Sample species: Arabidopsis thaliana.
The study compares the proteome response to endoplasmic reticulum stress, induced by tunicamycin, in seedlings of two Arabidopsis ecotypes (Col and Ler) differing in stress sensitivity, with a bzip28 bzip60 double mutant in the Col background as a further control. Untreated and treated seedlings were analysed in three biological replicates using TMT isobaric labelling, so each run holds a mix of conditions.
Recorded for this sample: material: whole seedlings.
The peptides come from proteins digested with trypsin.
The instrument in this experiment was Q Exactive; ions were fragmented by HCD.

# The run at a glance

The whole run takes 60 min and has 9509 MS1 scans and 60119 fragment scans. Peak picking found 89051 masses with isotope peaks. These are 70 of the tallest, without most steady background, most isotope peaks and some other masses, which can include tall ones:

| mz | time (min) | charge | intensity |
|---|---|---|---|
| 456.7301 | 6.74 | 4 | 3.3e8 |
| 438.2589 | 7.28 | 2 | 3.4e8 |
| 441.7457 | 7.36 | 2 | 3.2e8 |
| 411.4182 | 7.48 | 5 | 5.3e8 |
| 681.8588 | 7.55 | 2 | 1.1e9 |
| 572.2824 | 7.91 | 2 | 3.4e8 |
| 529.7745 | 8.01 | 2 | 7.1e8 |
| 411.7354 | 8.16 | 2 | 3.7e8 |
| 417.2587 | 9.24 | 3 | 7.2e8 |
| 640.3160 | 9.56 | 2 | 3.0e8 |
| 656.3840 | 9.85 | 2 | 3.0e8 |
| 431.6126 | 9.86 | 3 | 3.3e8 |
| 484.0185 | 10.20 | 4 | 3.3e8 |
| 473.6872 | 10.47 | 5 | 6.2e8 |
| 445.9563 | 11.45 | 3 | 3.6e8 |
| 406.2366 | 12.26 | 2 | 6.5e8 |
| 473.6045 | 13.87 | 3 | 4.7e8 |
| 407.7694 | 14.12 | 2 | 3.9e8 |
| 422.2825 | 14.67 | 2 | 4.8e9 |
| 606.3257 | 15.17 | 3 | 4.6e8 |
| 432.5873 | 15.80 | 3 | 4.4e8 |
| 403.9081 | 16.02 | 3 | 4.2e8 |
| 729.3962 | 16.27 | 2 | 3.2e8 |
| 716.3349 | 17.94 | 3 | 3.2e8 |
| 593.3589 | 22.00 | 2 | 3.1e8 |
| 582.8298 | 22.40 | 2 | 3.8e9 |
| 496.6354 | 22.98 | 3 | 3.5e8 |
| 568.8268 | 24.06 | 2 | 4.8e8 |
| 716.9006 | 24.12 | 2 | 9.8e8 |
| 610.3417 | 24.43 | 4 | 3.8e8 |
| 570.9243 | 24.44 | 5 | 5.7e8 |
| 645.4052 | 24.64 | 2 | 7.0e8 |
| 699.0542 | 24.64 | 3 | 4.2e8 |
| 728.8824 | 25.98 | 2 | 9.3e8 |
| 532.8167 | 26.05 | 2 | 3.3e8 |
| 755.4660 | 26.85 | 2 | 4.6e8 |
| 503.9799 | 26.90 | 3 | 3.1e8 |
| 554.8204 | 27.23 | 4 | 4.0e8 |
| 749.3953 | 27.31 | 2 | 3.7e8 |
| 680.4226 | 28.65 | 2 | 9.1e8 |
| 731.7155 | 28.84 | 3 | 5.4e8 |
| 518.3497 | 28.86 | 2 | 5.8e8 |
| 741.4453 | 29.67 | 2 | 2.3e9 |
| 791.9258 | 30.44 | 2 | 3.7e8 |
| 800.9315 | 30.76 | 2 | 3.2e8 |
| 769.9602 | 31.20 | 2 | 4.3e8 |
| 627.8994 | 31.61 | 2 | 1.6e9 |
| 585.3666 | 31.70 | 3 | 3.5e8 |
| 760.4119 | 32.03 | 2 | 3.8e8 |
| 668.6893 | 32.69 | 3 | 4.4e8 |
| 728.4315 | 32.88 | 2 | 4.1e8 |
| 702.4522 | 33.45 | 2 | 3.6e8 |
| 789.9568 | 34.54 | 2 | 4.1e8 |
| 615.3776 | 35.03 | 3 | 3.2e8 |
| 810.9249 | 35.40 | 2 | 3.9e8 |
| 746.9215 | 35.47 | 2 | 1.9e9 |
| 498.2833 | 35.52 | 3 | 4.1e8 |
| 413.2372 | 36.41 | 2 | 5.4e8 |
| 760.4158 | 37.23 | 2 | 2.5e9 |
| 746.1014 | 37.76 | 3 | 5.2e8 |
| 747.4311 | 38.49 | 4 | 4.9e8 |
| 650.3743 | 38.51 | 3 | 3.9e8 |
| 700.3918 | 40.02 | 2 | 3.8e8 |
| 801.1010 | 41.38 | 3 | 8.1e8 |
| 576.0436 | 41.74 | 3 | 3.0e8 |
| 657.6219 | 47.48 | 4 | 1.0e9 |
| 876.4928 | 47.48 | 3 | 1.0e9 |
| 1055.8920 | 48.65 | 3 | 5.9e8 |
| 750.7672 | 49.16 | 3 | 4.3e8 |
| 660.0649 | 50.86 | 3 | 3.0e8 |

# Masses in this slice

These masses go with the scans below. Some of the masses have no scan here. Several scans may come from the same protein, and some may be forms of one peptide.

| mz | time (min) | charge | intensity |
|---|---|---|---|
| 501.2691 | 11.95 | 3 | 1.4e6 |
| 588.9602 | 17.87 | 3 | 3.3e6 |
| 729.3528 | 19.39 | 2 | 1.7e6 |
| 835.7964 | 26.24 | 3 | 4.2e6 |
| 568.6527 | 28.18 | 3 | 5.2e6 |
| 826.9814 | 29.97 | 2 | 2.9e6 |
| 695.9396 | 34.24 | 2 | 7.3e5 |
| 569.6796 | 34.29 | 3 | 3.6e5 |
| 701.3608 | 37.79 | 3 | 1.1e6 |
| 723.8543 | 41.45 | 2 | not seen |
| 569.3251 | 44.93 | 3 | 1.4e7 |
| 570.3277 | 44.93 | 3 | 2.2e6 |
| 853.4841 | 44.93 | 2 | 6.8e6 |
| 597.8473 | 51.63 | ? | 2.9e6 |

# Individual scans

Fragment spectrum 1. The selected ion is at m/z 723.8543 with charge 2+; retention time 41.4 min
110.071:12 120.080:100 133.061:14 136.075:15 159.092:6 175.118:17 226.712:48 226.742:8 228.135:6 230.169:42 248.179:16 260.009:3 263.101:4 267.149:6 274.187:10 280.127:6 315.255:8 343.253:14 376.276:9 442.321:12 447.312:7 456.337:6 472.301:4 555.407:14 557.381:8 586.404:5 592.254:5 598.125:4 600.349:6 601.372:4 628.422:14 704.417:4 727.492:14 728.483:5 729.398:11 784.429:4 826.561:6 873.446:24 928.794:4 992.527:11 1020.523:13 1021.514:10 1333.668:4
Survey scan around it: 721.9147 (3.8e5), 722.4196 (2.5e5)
Interpreted peaks:
mz,ion
133.061,y1 +N
280.127,y2 +F
343.253,b1 +(tmt)-L
472.301,b2 +E
600.349,b3 +Q
729.398,b4 +E
873.446,b6 +SG
1020.523,b7 +F
263.101,y2-NH3
315.255,a1
992.527,a7
120.080,imm F
230.169,whole tag
1021.514,b7 M+1
Call: (tmt)-LEQESGFFFN
P(correct): 99%
Source protein: Protein TOPLESS (TPL, Q94AI7) (or a close relative)

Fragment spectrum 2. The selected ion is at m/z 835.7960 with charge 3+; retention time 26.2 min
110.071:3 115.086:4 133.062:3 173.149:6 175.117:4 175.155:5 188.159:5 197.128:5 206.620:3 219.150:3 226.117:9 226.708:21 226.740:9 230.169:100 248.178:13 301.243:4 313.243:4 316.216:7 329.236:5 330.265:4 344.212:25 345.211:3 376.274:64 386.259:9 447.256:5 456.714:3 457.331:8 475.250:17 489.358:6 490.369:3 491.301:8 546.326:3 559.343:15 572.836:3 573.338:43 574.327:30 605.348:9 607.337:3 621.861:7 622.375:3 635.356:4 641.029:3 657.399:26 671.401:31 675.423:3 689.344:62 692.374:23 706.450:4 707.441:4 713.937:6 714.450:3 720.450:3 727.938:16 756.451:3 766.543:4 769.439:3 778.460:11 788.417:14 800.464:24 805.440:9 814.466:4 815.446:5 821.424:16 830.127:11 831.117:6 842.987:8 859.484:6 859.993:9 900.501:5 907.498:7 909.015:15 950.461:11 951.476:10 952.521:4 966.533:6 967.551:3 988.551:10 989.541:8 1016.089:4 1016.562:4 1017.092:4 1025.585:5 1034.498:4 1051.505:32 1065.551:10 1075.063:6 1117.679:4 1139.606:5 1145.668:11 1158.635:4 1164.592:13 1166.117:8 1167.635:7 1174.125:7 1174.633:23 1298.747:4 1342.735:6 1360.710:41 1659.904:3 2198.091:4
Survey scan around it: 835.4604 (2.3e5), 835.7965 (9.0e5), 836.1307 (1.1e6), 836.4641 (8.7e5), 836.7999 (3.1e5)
Interpreted peaks:
mz,ion
376.274,y1 +K(tmt)
491.301,y2 +D
605.348,y3 +N
692.374,y4 +S
821.424,y5 +E
950.461,y6 +E
1051.505,y7 +T
1164.592,y8 +I
1360.710,y10 +PV
859.484,y11++ +K(tmt)
909.015,y12++ +V
966.533,y13++ +D
344.212,b1 +(tmt)-N
475.250,b2 +M
574.327,b3 +V
689.344,b4 +D
788.417,b5 +V
1145.668,b6 +K(tmt)
573.338,b6++
621.861,b7++ +P
671.401,b8++ +V
727.938,b9++ +I
778.460,b10++ +T
842.987,b11++ +E
907.498,b12++ +E
1065.551,b15++ +SND
1034.498,y7-NH3
900.501,y12-NH3++
316.216,a1
447.256,a2
546.326,a3
1117.679,a6
830.127,prec-NH3+++
197.128,PV internal
457.331,VK(tmt) internal
230.169,whole tag
345.211,b1 M+1
859.993,y11++ M+1
951.476,y6 M+1
Call: (tmt)-NMVDVK(tmt)PVITEESNDK(tmt)
P(correct): 99%
Source protein: Protein TOPLESS (TPL, Q94AI7) (or a close relative)

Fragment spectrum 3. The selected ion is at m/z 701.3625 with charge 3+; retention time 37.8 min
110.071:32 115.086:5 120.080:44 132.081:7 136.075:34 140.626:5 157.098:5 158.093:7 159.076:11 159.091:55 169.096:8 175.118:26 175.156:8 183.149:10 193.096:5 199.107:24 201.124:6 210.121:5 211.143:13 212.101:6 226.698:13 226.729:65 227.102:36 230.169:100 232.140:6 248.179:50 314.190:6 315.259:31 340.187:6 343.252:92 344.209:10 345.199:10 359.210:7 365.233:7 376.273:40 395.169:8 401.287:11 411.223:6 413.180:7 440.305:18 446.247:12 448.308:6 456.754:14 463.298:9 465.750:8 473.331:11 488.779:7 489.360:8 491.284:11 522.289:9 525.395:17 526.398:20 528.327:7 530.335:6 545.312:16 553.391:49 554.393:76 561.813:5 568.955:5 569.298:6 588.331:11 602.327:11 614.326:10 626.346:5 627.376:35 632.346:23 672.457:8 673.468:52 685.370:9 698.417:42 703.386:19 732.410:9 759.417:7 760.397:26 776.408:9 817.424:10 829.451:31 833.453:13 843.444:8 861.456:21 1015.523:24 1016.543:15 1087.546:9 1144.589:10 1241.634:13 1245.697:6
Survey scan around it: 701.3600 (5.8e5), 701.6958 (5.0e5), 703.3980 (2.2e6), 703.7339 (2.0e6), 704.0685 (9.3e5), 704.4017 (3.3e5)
Interpreted peaks:
mz,ion
175.118,y1 +R
401.287,y3 +LI
530.335,y4 +E
627.376,y5 +P
314.190,y5++
698.417,y6 +A
829.451,y7 +M
1015.523,y8 +W
1144.589,y9 +E
1241.634,y10 +P
345.199,b1 +(tmt)-D
446.247,b2 +T
545.312,b3 +V
632.346,b4 +S
703.386,b5 +A
760.397,b6 +G
861.456,b7 +T
1087.546,b9 +PE
158.093,y1-NH3
614.326,b4-H2O
685.370,b5-H2O
843.444,b7-H2O
732.410,a6
833.453,a7
340.187,PEL internal
395.169,PEW-H2O internal
411.223,APEL internal
413.180,PEW internal
159.091,imm W
230.169,whole tag
1016.543,y8 M+1
Call: (tmt)-DTVSAGTPEWMAPELIR
P(correct): 99%
Source protein: Uncharacterized protein F14P22.230 (F14P22.230, Q9M2F3)

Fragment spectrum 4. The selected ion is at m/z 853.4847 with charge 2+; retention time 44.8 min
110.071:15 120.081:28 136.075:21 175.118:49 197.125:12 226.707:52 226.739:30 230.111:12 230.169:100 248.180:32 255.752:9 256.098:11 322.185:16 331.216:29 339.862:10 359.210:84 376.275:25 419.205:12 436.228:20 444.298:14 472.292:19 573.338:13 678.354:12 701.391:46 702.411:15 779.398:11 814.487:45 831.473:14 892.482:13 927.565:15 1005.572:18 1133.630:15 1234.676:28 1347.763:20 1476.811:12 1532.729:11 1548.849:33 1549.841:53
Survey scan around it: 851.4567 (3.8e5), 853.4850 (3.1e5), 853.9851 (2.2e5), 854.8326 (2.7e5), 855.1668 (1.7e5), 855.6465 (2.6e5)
Interpreted peaks:
mz,ion
175.118,y1 +R
322.185,y2 +F
436.228,y3 +N
678.354,y5 +LE
779.398,y6 +T
892.482,y7 +L
1005.572,y8 +L
1133.630,y9 +Q
1234.676,y10 +T
1347.763,y11 +I
359.210,b1 +(tmt)-E
472.292,b2 +I
573.338,b3 +T
701.391,b4 +Q
814.487,b5 +L
927.565,b6 +L
419.205,y3-NH3
331.216,a1
444.298,a2
230.111,TQ internal
120.081,imm F
230.169,whole tag
Call: (tmt)-EITQLLTLENFR
P(correct): 99%
Source protein: Protein TOPLESS (TPL, Q94AI7) (or a close relative)

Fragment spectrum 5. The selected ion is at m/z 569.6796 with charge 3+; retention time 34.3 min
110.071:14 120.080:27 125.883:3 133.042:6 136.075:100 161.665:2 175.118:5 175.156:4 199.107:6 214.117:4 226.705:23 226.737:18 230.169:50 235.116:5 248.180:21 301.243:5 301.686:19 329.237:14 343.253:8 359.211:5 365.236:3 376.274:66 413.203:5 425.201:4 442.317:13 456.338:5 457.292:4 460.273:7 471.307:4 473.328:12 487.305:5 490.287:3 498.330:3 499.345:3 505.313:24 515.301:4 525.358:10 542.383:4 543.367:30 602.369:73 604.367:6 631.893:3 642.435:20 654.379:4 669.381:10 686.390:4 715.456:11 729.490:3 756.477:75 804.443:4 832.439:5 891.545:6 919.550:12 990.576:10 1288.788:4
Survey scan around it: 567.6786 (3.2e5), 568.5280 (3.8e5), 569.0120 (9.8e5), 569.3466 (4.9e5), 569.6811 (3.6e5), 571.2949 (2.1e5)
Interpreted peaks:
mz,ion
376.274,y1 +K(tmt)
505.313,y2 +E
602.369,y3 +P
301.686,y3++
715.456,y4 +L
329.237,b1 +(tmt)-V
442.317,b2 +L
543.367,b3 +T
642.435,b4 +V
756.477,b5 +N
919.550,b6 +Y
990.576,b7 +A
487.305,y2-H2O
525.358,b3-H2O
301.243,a1
891.545,a6
214.117,VN internal
136.075,imm Y
230.169,whole tag
Call: (tmt)-VLTVNYALPEK(tmt) with an M+2 precursor
P(correct): 99%
Source protein: hypothetical protein (At1g13690, A0A178WKP3)

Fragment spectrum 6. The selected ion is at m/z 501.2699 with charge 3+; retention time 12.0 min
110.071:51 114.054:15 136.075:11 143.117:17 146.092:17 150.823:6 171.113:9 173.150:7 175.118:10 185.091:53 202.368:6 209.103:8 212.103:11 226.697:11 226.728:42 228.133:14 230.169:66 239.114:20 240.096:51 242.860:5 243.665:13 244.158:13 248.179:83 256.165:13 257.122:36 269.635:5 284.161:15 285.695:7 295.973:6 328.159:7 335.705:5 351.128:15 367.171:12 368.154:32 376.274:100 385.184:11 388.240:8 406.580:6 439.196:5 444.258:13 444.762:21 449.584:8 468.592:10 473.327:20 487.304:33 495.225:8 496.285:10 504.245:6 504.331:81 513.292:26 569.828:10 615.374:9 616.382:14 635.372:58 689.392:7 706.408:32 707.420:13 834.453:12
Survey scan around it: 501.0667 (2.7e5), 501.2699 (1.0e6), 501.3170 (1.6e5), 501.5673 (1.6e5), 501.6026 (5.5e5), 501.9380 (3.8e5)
Interpreted peaks:
mz,ion
376.274,y1 +K(tmt)
504.331,y2 +Q
635.372,y3 +M
706.408,y4 +A
114.054,b1 +(ac)-A
185.091,b2 +A
284.161,b3 +V
487.304,y2-NH3
244.158,y2-NH3++
256.165,a3
328.159,QQA internal
385.184,QQQ internal
230.169,whole tag
707.420,y4 M+1
Call: (ac)-AAVQQQQAMQK(tmt)
P(correct): 99%
Source protein: hypothetical protein (At1g13690, A0A178WKP3)

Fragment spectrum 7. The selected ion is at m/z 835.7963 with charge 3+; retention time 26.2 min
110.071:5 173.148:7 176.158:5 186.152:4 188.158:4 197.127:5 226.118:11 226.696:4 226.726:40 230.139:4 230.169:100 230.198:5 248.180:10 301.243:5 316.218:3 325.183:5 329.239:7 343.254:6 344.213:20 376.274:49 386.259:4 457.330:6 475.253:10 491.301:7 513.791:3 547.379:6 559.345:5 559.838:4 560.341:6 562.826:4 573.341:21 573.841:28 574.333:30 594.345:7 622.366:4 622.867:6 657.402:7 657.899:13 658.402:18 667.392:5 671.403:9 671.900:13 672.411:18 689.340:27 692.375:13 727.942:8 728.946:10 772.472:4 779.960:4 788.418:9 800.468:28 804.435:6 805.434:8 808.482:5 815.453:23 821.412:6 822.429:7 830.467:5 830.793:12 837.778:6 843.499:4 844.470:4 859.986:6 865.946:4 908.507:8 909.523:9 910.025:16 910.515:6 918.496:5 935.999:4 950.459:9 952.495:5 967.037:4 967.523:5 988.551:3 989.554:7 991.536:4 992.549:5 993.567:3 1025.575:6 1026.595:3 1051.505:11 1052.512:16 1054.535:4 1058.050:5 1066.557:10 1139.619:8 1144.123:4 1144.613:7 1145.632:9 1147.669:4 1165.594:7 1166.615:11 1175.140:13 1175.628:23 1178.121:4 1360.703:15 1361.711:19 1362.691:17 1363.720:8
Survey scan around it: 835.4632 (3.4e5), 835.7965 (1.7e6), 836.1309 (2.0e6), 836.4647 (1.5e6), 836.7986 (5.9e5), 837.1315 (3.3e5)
Same precursor as scan 2 and at about the same time. Recurring here: scan 2's b9++, y1, y2, y4, y5, y6, y7 and y10.
Interpreted peaks:
mz,ion
376.274,y1 +K(tmt)
491.301,y2 +D
692.375,y4 +SN
821.412,y5 +E
950.459,y6 +E
1051.505,y7 +T
1360.703,y10 +PVI
344.213,b1 +(tmt)-N
475.253,b2 +M
689.340,b4 +VD
788.418,b5 +V
573.341,b6++ +K(tmt)
671.403,b8++ +PV
727.942,b9++ +I
316.218,a1
230.169,whole tag
573.841,b6++ M+1
574.333,b6++ M+2
671.900,b8++ M+1
672.411,b8++ M+2
1361.711,y10 M+1
Call: (tmt)-NMVDVK(tmt)PVITEESNDK(tmt)
P(correct): 99%
Source protein: Protein TOPLESS (TPL, Q94AI7) (or a close relative)

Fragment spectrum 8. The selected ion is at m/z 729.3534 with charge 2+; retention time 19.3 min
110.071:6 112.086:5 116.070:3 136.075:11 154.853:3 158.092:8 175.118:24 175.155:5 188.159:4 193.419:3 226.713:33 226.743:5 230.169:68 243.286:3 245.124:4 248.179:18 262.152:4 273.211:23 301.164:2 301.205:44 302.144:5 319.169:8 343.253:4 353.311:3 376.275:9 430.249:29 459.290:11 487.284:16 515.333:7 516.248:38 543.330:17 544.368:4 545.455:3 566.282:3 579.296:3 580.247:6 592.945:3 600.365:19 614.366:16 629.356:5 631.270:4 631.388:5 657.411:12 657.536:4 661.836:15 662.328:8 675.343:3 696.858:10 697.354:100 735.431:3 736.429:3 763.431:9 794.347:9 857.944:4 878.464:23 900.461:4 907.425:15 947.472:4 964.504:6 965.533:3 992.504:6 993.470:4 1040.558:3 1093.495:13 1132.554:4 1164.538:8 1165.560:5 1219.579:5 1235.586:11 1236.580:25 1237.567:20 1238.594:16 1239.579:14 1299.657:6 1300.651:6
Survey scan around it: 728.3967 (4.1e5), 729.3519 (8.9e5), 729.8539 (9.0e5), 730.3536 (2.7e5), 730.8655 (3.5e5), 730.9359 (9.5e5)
Interpreted peaks:
mz,ion
175.118,y1 +R
262.152,y2 +S
319.169,y3 +G
580.247,y5 +NM(ox)
301.205,b1 +(tmt)-A
487.284,b2 +W
600.365,b3 +L
763.431,b4 +Y
878.464,b5 +D
992.504,b6 +N
158.092,y1-NH3
245.124,y2-NH3
301.164,y3-H2O
302.144,y3-NH3
516.248,y5-CH4SO
631.270,y6-CH4SO
794.347,y7-CH4SO
907.425,y8-CH4SO
1093.495,y9-CH4SO
1132.554,b8-CH4SO
1219.579,b9-CH4SO
273.211,a1
459.290,a2
735.431,a4
964.504,a6
697.354,prec-CH4SO++
112.086,imm R-NH3
136.075,imm Y
230.169,whole tag
Call: (tmt)-AWLYDNM(ox)GSR
P(correct): 99%
Source protein: Protein TOPLESS (TPL, Q94AI7) (or a close relative)

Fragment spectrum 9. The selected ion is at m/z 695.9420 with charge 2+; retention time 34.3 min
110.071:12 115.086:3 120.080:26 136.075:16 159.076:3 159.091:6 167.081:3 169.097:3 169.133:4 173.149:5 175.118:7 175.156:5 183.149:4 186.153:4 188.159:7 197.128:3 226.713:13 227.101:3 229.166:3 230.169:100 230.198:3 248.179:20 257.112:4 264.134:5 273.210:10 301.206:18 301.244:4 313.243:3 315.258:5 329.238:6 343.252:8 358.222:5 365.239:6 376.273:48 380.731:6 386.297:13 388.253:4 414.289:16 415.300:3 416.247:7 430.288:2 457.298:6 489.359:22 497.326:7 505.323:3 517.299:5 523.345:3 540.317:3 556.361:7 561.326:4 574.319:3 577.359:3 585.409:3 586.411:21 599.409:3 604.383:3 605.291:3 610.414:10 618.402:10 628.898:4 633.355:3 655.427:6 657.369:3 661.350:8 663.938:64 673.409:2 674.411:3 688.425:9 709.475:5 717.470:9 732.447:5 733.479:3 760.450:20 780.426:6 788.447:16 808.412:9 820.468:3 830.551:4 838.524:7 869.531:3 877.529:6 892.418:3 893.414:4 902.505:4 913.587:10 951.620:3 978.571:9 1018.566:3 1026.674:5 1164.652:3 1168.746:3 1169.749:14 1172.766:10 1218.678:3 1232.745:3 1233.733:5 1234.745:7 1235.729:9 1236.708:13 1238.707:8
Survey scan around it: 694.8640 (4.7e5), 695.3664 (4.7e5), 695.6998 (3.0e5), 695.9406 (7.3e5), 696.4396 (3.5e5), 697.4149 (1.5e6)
Interpreted peaks:
mz,ion
376.273,y1 +K(tmt)
489.359,y2 +L
618.402,y3 +E
717.470,y4 +V
830.551,y5 +L
301.206,b1 +(tmt)-A
414.289,b2 +I
561.326,b3 +M(ox)
674.411,b4 +L
913.587,y6-CH4SO
1026.674,y7-CH4SO
497.326,b3-CH4SO
610.414,b4-CH4SO
709.475,b5-CH4SO
838.524,b6-CH4SO
273.210,a1
386.297,a2
663.938,prec-CH4SO++
230.169,whole tag
415.300,b2 M+1
Call: (tmt)-AIM(ox)LVELK(tmt)
P(correct): 90%
Source protein: Protein TOPLESS (TPL, Q94AI7) (or a close relative)

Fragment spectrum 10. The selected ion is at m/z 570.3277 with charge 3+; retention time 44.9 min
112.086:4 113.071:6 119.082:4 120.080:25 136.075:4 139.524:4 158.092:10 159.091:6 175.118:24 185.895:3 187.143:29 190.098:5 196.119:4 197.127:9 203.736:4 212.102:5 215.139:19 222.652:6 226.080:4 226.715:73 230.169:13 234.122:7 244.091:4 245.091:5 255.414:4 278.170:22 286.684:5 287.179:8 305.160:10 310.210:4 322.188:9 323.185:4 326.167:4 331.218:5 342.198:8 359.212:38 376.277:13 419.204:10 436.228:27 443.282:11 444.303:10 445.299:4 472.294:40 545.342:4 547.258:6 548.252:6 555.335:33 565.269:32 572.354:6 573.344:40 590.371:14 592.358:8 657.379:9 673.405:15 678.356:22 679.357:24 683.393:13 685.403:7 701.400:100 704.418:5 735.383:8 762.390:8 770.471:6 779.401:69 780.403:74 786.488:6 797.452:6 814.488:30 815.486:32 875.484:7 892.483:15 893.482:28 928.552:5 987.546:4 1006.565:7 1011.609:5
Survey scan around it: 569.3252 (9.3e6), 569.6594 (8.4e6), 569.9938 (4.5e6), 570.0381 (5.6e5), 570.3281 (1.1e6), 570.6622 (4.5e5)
Interpreted peaks:
mz,ion
175.118,y1 +R
322.188,y2 +F
436.228,y3 +N
565.269,y4 +E
678.356,y5 +L
779.401,y6 +T
892.483,y7 +L
359.212,b1 +(tmt)-E
472.294,b2 +I
573.344,b3 +T
701.400,b4 +Q
814.488,b5 +L
158.092,y1-NH3
305.160,y2-NH3
419.204,y3-NH3
547.258,y4-H2O
987.546,y8-H2O
555.335,b3-H2O
683.393,b4-H2O
797.452,b5-NH3
331.218,a1
444.303,a2
545.342,a3
673.405,a4
786.488,a5
187.143,IT-CO internal
197.127,IT-H2O internal
215.139,IT internal
226.080,EN-H2O internal
244.091,EN internal
112.086,imm R-NH3
120.080,imm F
230.169,whole tag
445.299,a2 M+1
548.252,y4-H2O M+1
679.357,y5 M+1
780.403,y6 M+1
815.486,b5 M+1
893.482,y7 M+1
Call: (tmt)-EITQLLTLENFR with an M+3 precursor
P(correct): 99%
Source protein: Protein TOPLESS (TPL, Q94AI7) (or a close relative)

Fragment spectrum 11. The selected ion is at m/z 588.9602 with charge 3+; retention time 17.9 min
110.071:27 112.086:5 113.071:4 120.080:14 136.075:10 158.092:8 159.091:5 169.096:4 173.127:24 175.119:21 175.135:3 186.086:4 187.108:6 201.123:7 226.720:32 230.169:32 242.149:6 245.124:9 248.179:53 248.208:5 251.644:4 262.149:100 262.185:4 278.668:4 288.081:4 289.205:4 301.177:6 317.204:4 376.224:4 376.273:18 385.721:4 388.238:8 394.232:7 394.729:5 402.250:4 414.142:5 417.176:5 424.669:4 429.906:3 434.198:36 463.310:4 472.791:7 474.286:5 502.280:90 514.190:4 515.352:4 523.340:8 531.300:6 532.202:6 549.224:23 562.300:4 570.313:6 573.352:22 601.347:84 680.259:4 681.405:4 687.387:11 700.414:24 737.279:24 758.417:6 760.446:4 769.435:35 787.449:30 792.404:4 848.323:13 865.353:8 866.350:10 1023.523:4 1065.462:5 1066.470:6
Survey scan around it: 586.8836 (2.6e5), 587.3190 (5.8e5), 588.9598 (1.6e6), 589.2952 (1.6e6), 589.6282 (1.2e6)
Interpreted peaks:
mz,ion
175.119,y1 +R
262.149,y2 +S
434.198,y4 +GD
549.224,y5 +N(deam)
680.259,y6 +M
737.279,y7 +G
865.353,y8 +Q
1065.462,y10 +SI
317.204,b1 +(tmt)-S
388.238,b2 +A
502.280,b3 +N
601.347,b4 +V
700.414,b5 +V
787.449,b6 +S
158.092,y1-NH3
245.124,y2-NH3
417.176,y4-NH3
532.202,y5-NH3
848.323,y8-NH3
424.669,y8-NH3++
769.435,b6-H2O
289.205,a1
474.286,a3
573.352,a4
169.096,VS-H2O internal
173.127,SI-CO internal
186.086,AN internal
187.108,VS internal
201.123,SI internal
242.149,IQ internal
288.081,N(deam)GD internal
112.086,imm R-NH3
230.169,whole tag
Call: (tmt)-SANVVSIQGMN(deam)GDSR
P(correct): 99%
Source protein: Protein TOPLESS (TPL, Q94AI7)

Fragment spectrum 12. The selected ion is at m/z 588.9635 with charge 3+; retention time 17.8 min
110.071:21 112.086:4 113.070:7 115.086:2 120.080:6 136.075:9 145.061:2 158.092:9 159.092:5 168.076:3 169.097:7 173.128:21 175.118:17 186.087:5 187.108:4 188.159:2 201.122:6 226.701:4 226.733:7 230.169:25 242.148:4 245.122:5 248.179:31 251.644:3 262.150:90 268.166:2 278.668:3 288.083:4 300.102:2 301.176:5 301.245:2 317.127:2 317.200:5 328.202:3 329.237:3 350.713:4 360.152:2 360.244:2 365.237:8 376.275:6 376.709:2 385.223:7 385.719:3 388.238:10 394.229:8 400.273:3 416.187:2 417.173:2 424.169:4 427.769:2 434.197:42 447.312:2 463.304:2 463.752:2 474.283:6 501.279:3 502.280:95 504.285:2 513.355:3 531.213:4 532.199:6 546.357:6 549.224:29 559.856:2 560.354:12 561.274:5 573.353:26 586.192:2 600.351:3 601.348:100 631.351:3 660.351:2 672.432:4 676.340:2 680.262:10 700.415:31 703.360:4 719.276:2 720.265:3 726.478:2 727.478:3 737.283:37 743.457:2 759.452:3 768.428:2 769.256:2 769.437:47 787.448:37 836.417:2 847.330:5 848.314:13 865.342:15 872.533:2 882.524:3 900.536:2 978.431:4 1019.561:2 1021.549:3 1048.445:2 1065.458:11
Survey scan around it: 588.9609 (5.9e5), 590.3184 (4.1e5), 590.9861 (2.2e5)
The same precursor as scan 11 and at about the same time. Shared peaks include that scan's y1, y2, y4, y5, y6, y7, y8 and y10.
Interpreted peaks:
mz,ion
175.118,y1 +R
262.150,y2 +S
434.197,y4 +GD
549.224,y5 +N(deam)
680.262,y6 +M
737.283,y7 +G
865.342,y8 +Q
978.431,y9 +I
1065.458,y10 +S
317.200,b1 +(tmt)-S
388.238,b2 +A
502.280,b3 +N
601.348,b4 +V
700.415,b5 +V
787.448,b6 +S
900.536,b7 +I
158.092,y1-NH3
245.122,y2-NH3
360.152,y3-NH3
416.187,y4-H2O
417.173,y4-NH3
531.213,y5-H2O
532.199,y5-NH3
719.276,y7-H2O
720.265,y7-NH3
847.330,y8-H2O
848.314,y8-NH3
424.169,y8-H2O++
769.437,b6-H2O
882.524,b7-H2O
360.244,a2
474.283,a3
573.353,a4
759.452,a6
872.533,a7
169.097,VS-H2O internal
173.128,SI-CO internal
186.087,AN internal
187.108,VS internal
201.122,SI internal
242.148,IQ internal
288.083,N(deam)GD internal
317.127,QGM internal
112.086,imm R-NH3
230.169,whole tag
Call: (tmt)-SANVVSIQGMN(deam)GDSR
P(correct): 99%
Source protein: Protein TOPLESS (TPL, Q94AI7)

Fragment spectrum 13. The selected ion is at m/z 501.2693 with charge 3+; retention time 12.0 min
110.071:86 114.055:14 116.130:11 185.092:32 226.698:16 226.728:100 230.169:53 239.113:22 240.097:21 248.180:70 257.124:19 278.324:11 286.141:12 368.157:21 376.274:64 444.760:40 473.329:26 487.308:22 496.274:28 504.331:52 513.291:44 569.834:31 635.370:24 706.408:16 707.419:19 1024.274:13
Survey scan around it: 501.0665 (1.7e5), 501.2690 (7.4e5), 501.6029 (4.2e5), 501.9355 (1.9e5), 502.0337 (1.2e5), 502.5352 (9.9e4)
The same precursor as scan 6 and at about the same time. The peaks in common include scan 6's b1, b2, y1, y2, y3 and y4.
Interpreted peaks:
mz,ion
376.274,y1 +K(tmt)
504.331,y2 +Q
635.370,y3 +M
706.408,y4 +A
114.055,b1 +(ac)-A
185.092,b2 +A
487.308,y2-NH3
230.169,whole tag
Call: (ac)-AAVQQQQAMQK(tmt)
P(correct): 99%
Source protein: hypothetical protein (At1g13690, A0A178WKP3)

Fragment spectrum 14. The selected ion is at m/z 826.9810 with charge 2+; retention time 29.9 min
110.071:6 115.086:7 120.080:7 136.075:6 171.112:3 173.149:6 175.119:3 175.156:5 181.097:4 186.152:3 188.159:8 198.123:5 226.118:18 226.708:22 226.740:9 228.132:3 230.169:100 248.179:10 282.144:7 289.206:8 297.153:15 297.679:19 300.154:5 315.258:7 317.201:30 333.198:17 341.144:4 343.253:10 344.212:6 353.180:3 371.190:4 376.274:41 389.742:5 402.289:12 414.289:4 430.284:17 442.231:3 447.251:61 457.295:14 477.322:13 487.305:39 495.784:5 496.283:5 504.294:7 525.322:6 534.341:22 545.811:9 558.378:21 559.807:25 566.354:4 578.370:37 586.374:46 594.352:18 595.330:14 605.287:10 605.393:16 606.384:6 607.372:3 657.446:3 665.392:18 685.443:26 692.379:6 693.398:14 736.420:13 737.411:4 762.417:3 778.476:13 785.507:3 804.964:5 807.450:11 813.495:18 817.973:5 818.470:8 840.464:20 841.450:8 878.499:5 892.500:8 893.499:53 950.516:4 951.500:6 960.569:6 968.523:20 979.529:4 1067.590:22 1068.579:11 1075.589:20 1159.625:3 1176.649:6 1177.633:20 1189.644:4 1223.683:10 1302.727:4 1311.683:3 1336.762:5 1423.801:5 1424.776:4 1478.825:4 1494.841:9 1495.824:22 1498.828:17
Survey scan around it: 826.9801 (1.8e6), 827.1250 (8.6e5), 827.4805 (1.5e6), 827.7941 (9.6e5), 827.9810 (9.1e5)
Interpreted peaks:
mz,ion
376.274,y1 +K(tmt)
477.322,y2 +T
578.370,y3 +T
693.398,y4 +D
840.464,y5 +F
968.523,y6 +Q
1067.590,y7 +V
1223.683,y9 +GV
1336.762,y10 +L
317.201,b1 +(tmt)-S
430.284,b2 +L
487.305,b3 +G
586.374,b4 +V
685.443,b5 +V
813.495,b6 +Q
960.569,b7 +F
1075.589,b8 +D
1176.649,b9 +T
950.516,y6-H2O
951.500,y6-NH3
1159.625,b9-NH3
289.206,a1
402.289,a2
558.378,a4
657.446,a5
785.507,a6
817.973,prec-H2O++
818.470,prec-NH3++
120.080,imm F
230.169,whole tag
1068.579,y7 M+1
Call: (tmt)-SLGVVQFDTTK(tmt)
P(correct): 99%
Source protein: Protein TOPLESS (TPL, Q94AI7) (or a close relative)

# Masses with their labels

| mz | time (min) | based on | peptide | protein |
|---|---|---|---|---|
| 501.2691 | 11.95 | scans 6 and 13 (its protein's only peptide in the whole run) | (ac)-AAVQQQQAMQK(tmt) | hypothetical protein (A0A178WKP3) (rests on one peptide) |
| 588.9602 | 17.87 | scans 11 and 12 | (tmt)-SANVVSIQGMN(deam)GDSR | TPL |
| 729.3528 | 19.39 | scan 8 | (tmt)-AWLYDNM(ox)GSR | TPL (or a close relative) |
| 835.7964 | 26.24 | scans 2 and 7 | (tmt)-NMVDVK(tmt)PVITEESNDK(tmt) | TPL (or a close relative) |
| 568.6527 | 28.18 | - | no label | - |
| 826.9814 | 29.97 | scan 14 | (tmt)-SLGVVQFDTTK(tmt) | TPL (or a close relative) |
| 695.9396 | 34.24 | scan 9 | (tmt)-AIM(ox)LVELK(tmt) | TPL (or a close relative) |
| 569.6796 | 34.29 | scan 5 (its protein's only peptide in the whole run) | (tmt)-VLTVNYALPEK(tmt) with an M+2 precursor | hypothetical protein (A0A178WKP3) (rests on one peptide) |
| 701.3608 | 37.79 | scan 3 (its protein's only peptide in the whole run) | (tmt)-DTVSAGTPEWMAPELIR | F14P22.230 (rests on one peptide) |
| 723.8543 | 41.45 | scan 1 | (tmt)-LEQESGFFFN | TPL (or a close relative) |
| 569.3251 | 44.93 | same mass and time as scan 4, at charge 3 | (tmt)-EITQLLTLENFR | TPL (or a close relative) |
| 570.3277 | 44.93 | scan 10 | (tmt)-EITQLLTLENFR with an M+3 precursor | TPL (or a close relative) |
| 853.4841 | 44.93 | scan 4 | (tmt)-EITQLLTLENFR | TPL (or a close relative) |
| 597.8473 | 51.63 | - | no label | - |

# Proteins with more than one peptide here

- Scans 1, 2, 4, 7, 8, 9, 10, 11, 12 and 14: 7 peptides of Protein TOPLESS (TPL, Q94AI7). These scans cover residues 28-37, 114-125, 141-148, 534-543, 599-609 and 712-742 of its 1131 residues. 6 of the peptides could also come from a close relative.
- Scans 5, 6 and 13: 2 peptides of hypothetical protein (At1g13690, A0A178WKP3). These scans cover residues 2-12 and 83-93 of its 177 residues.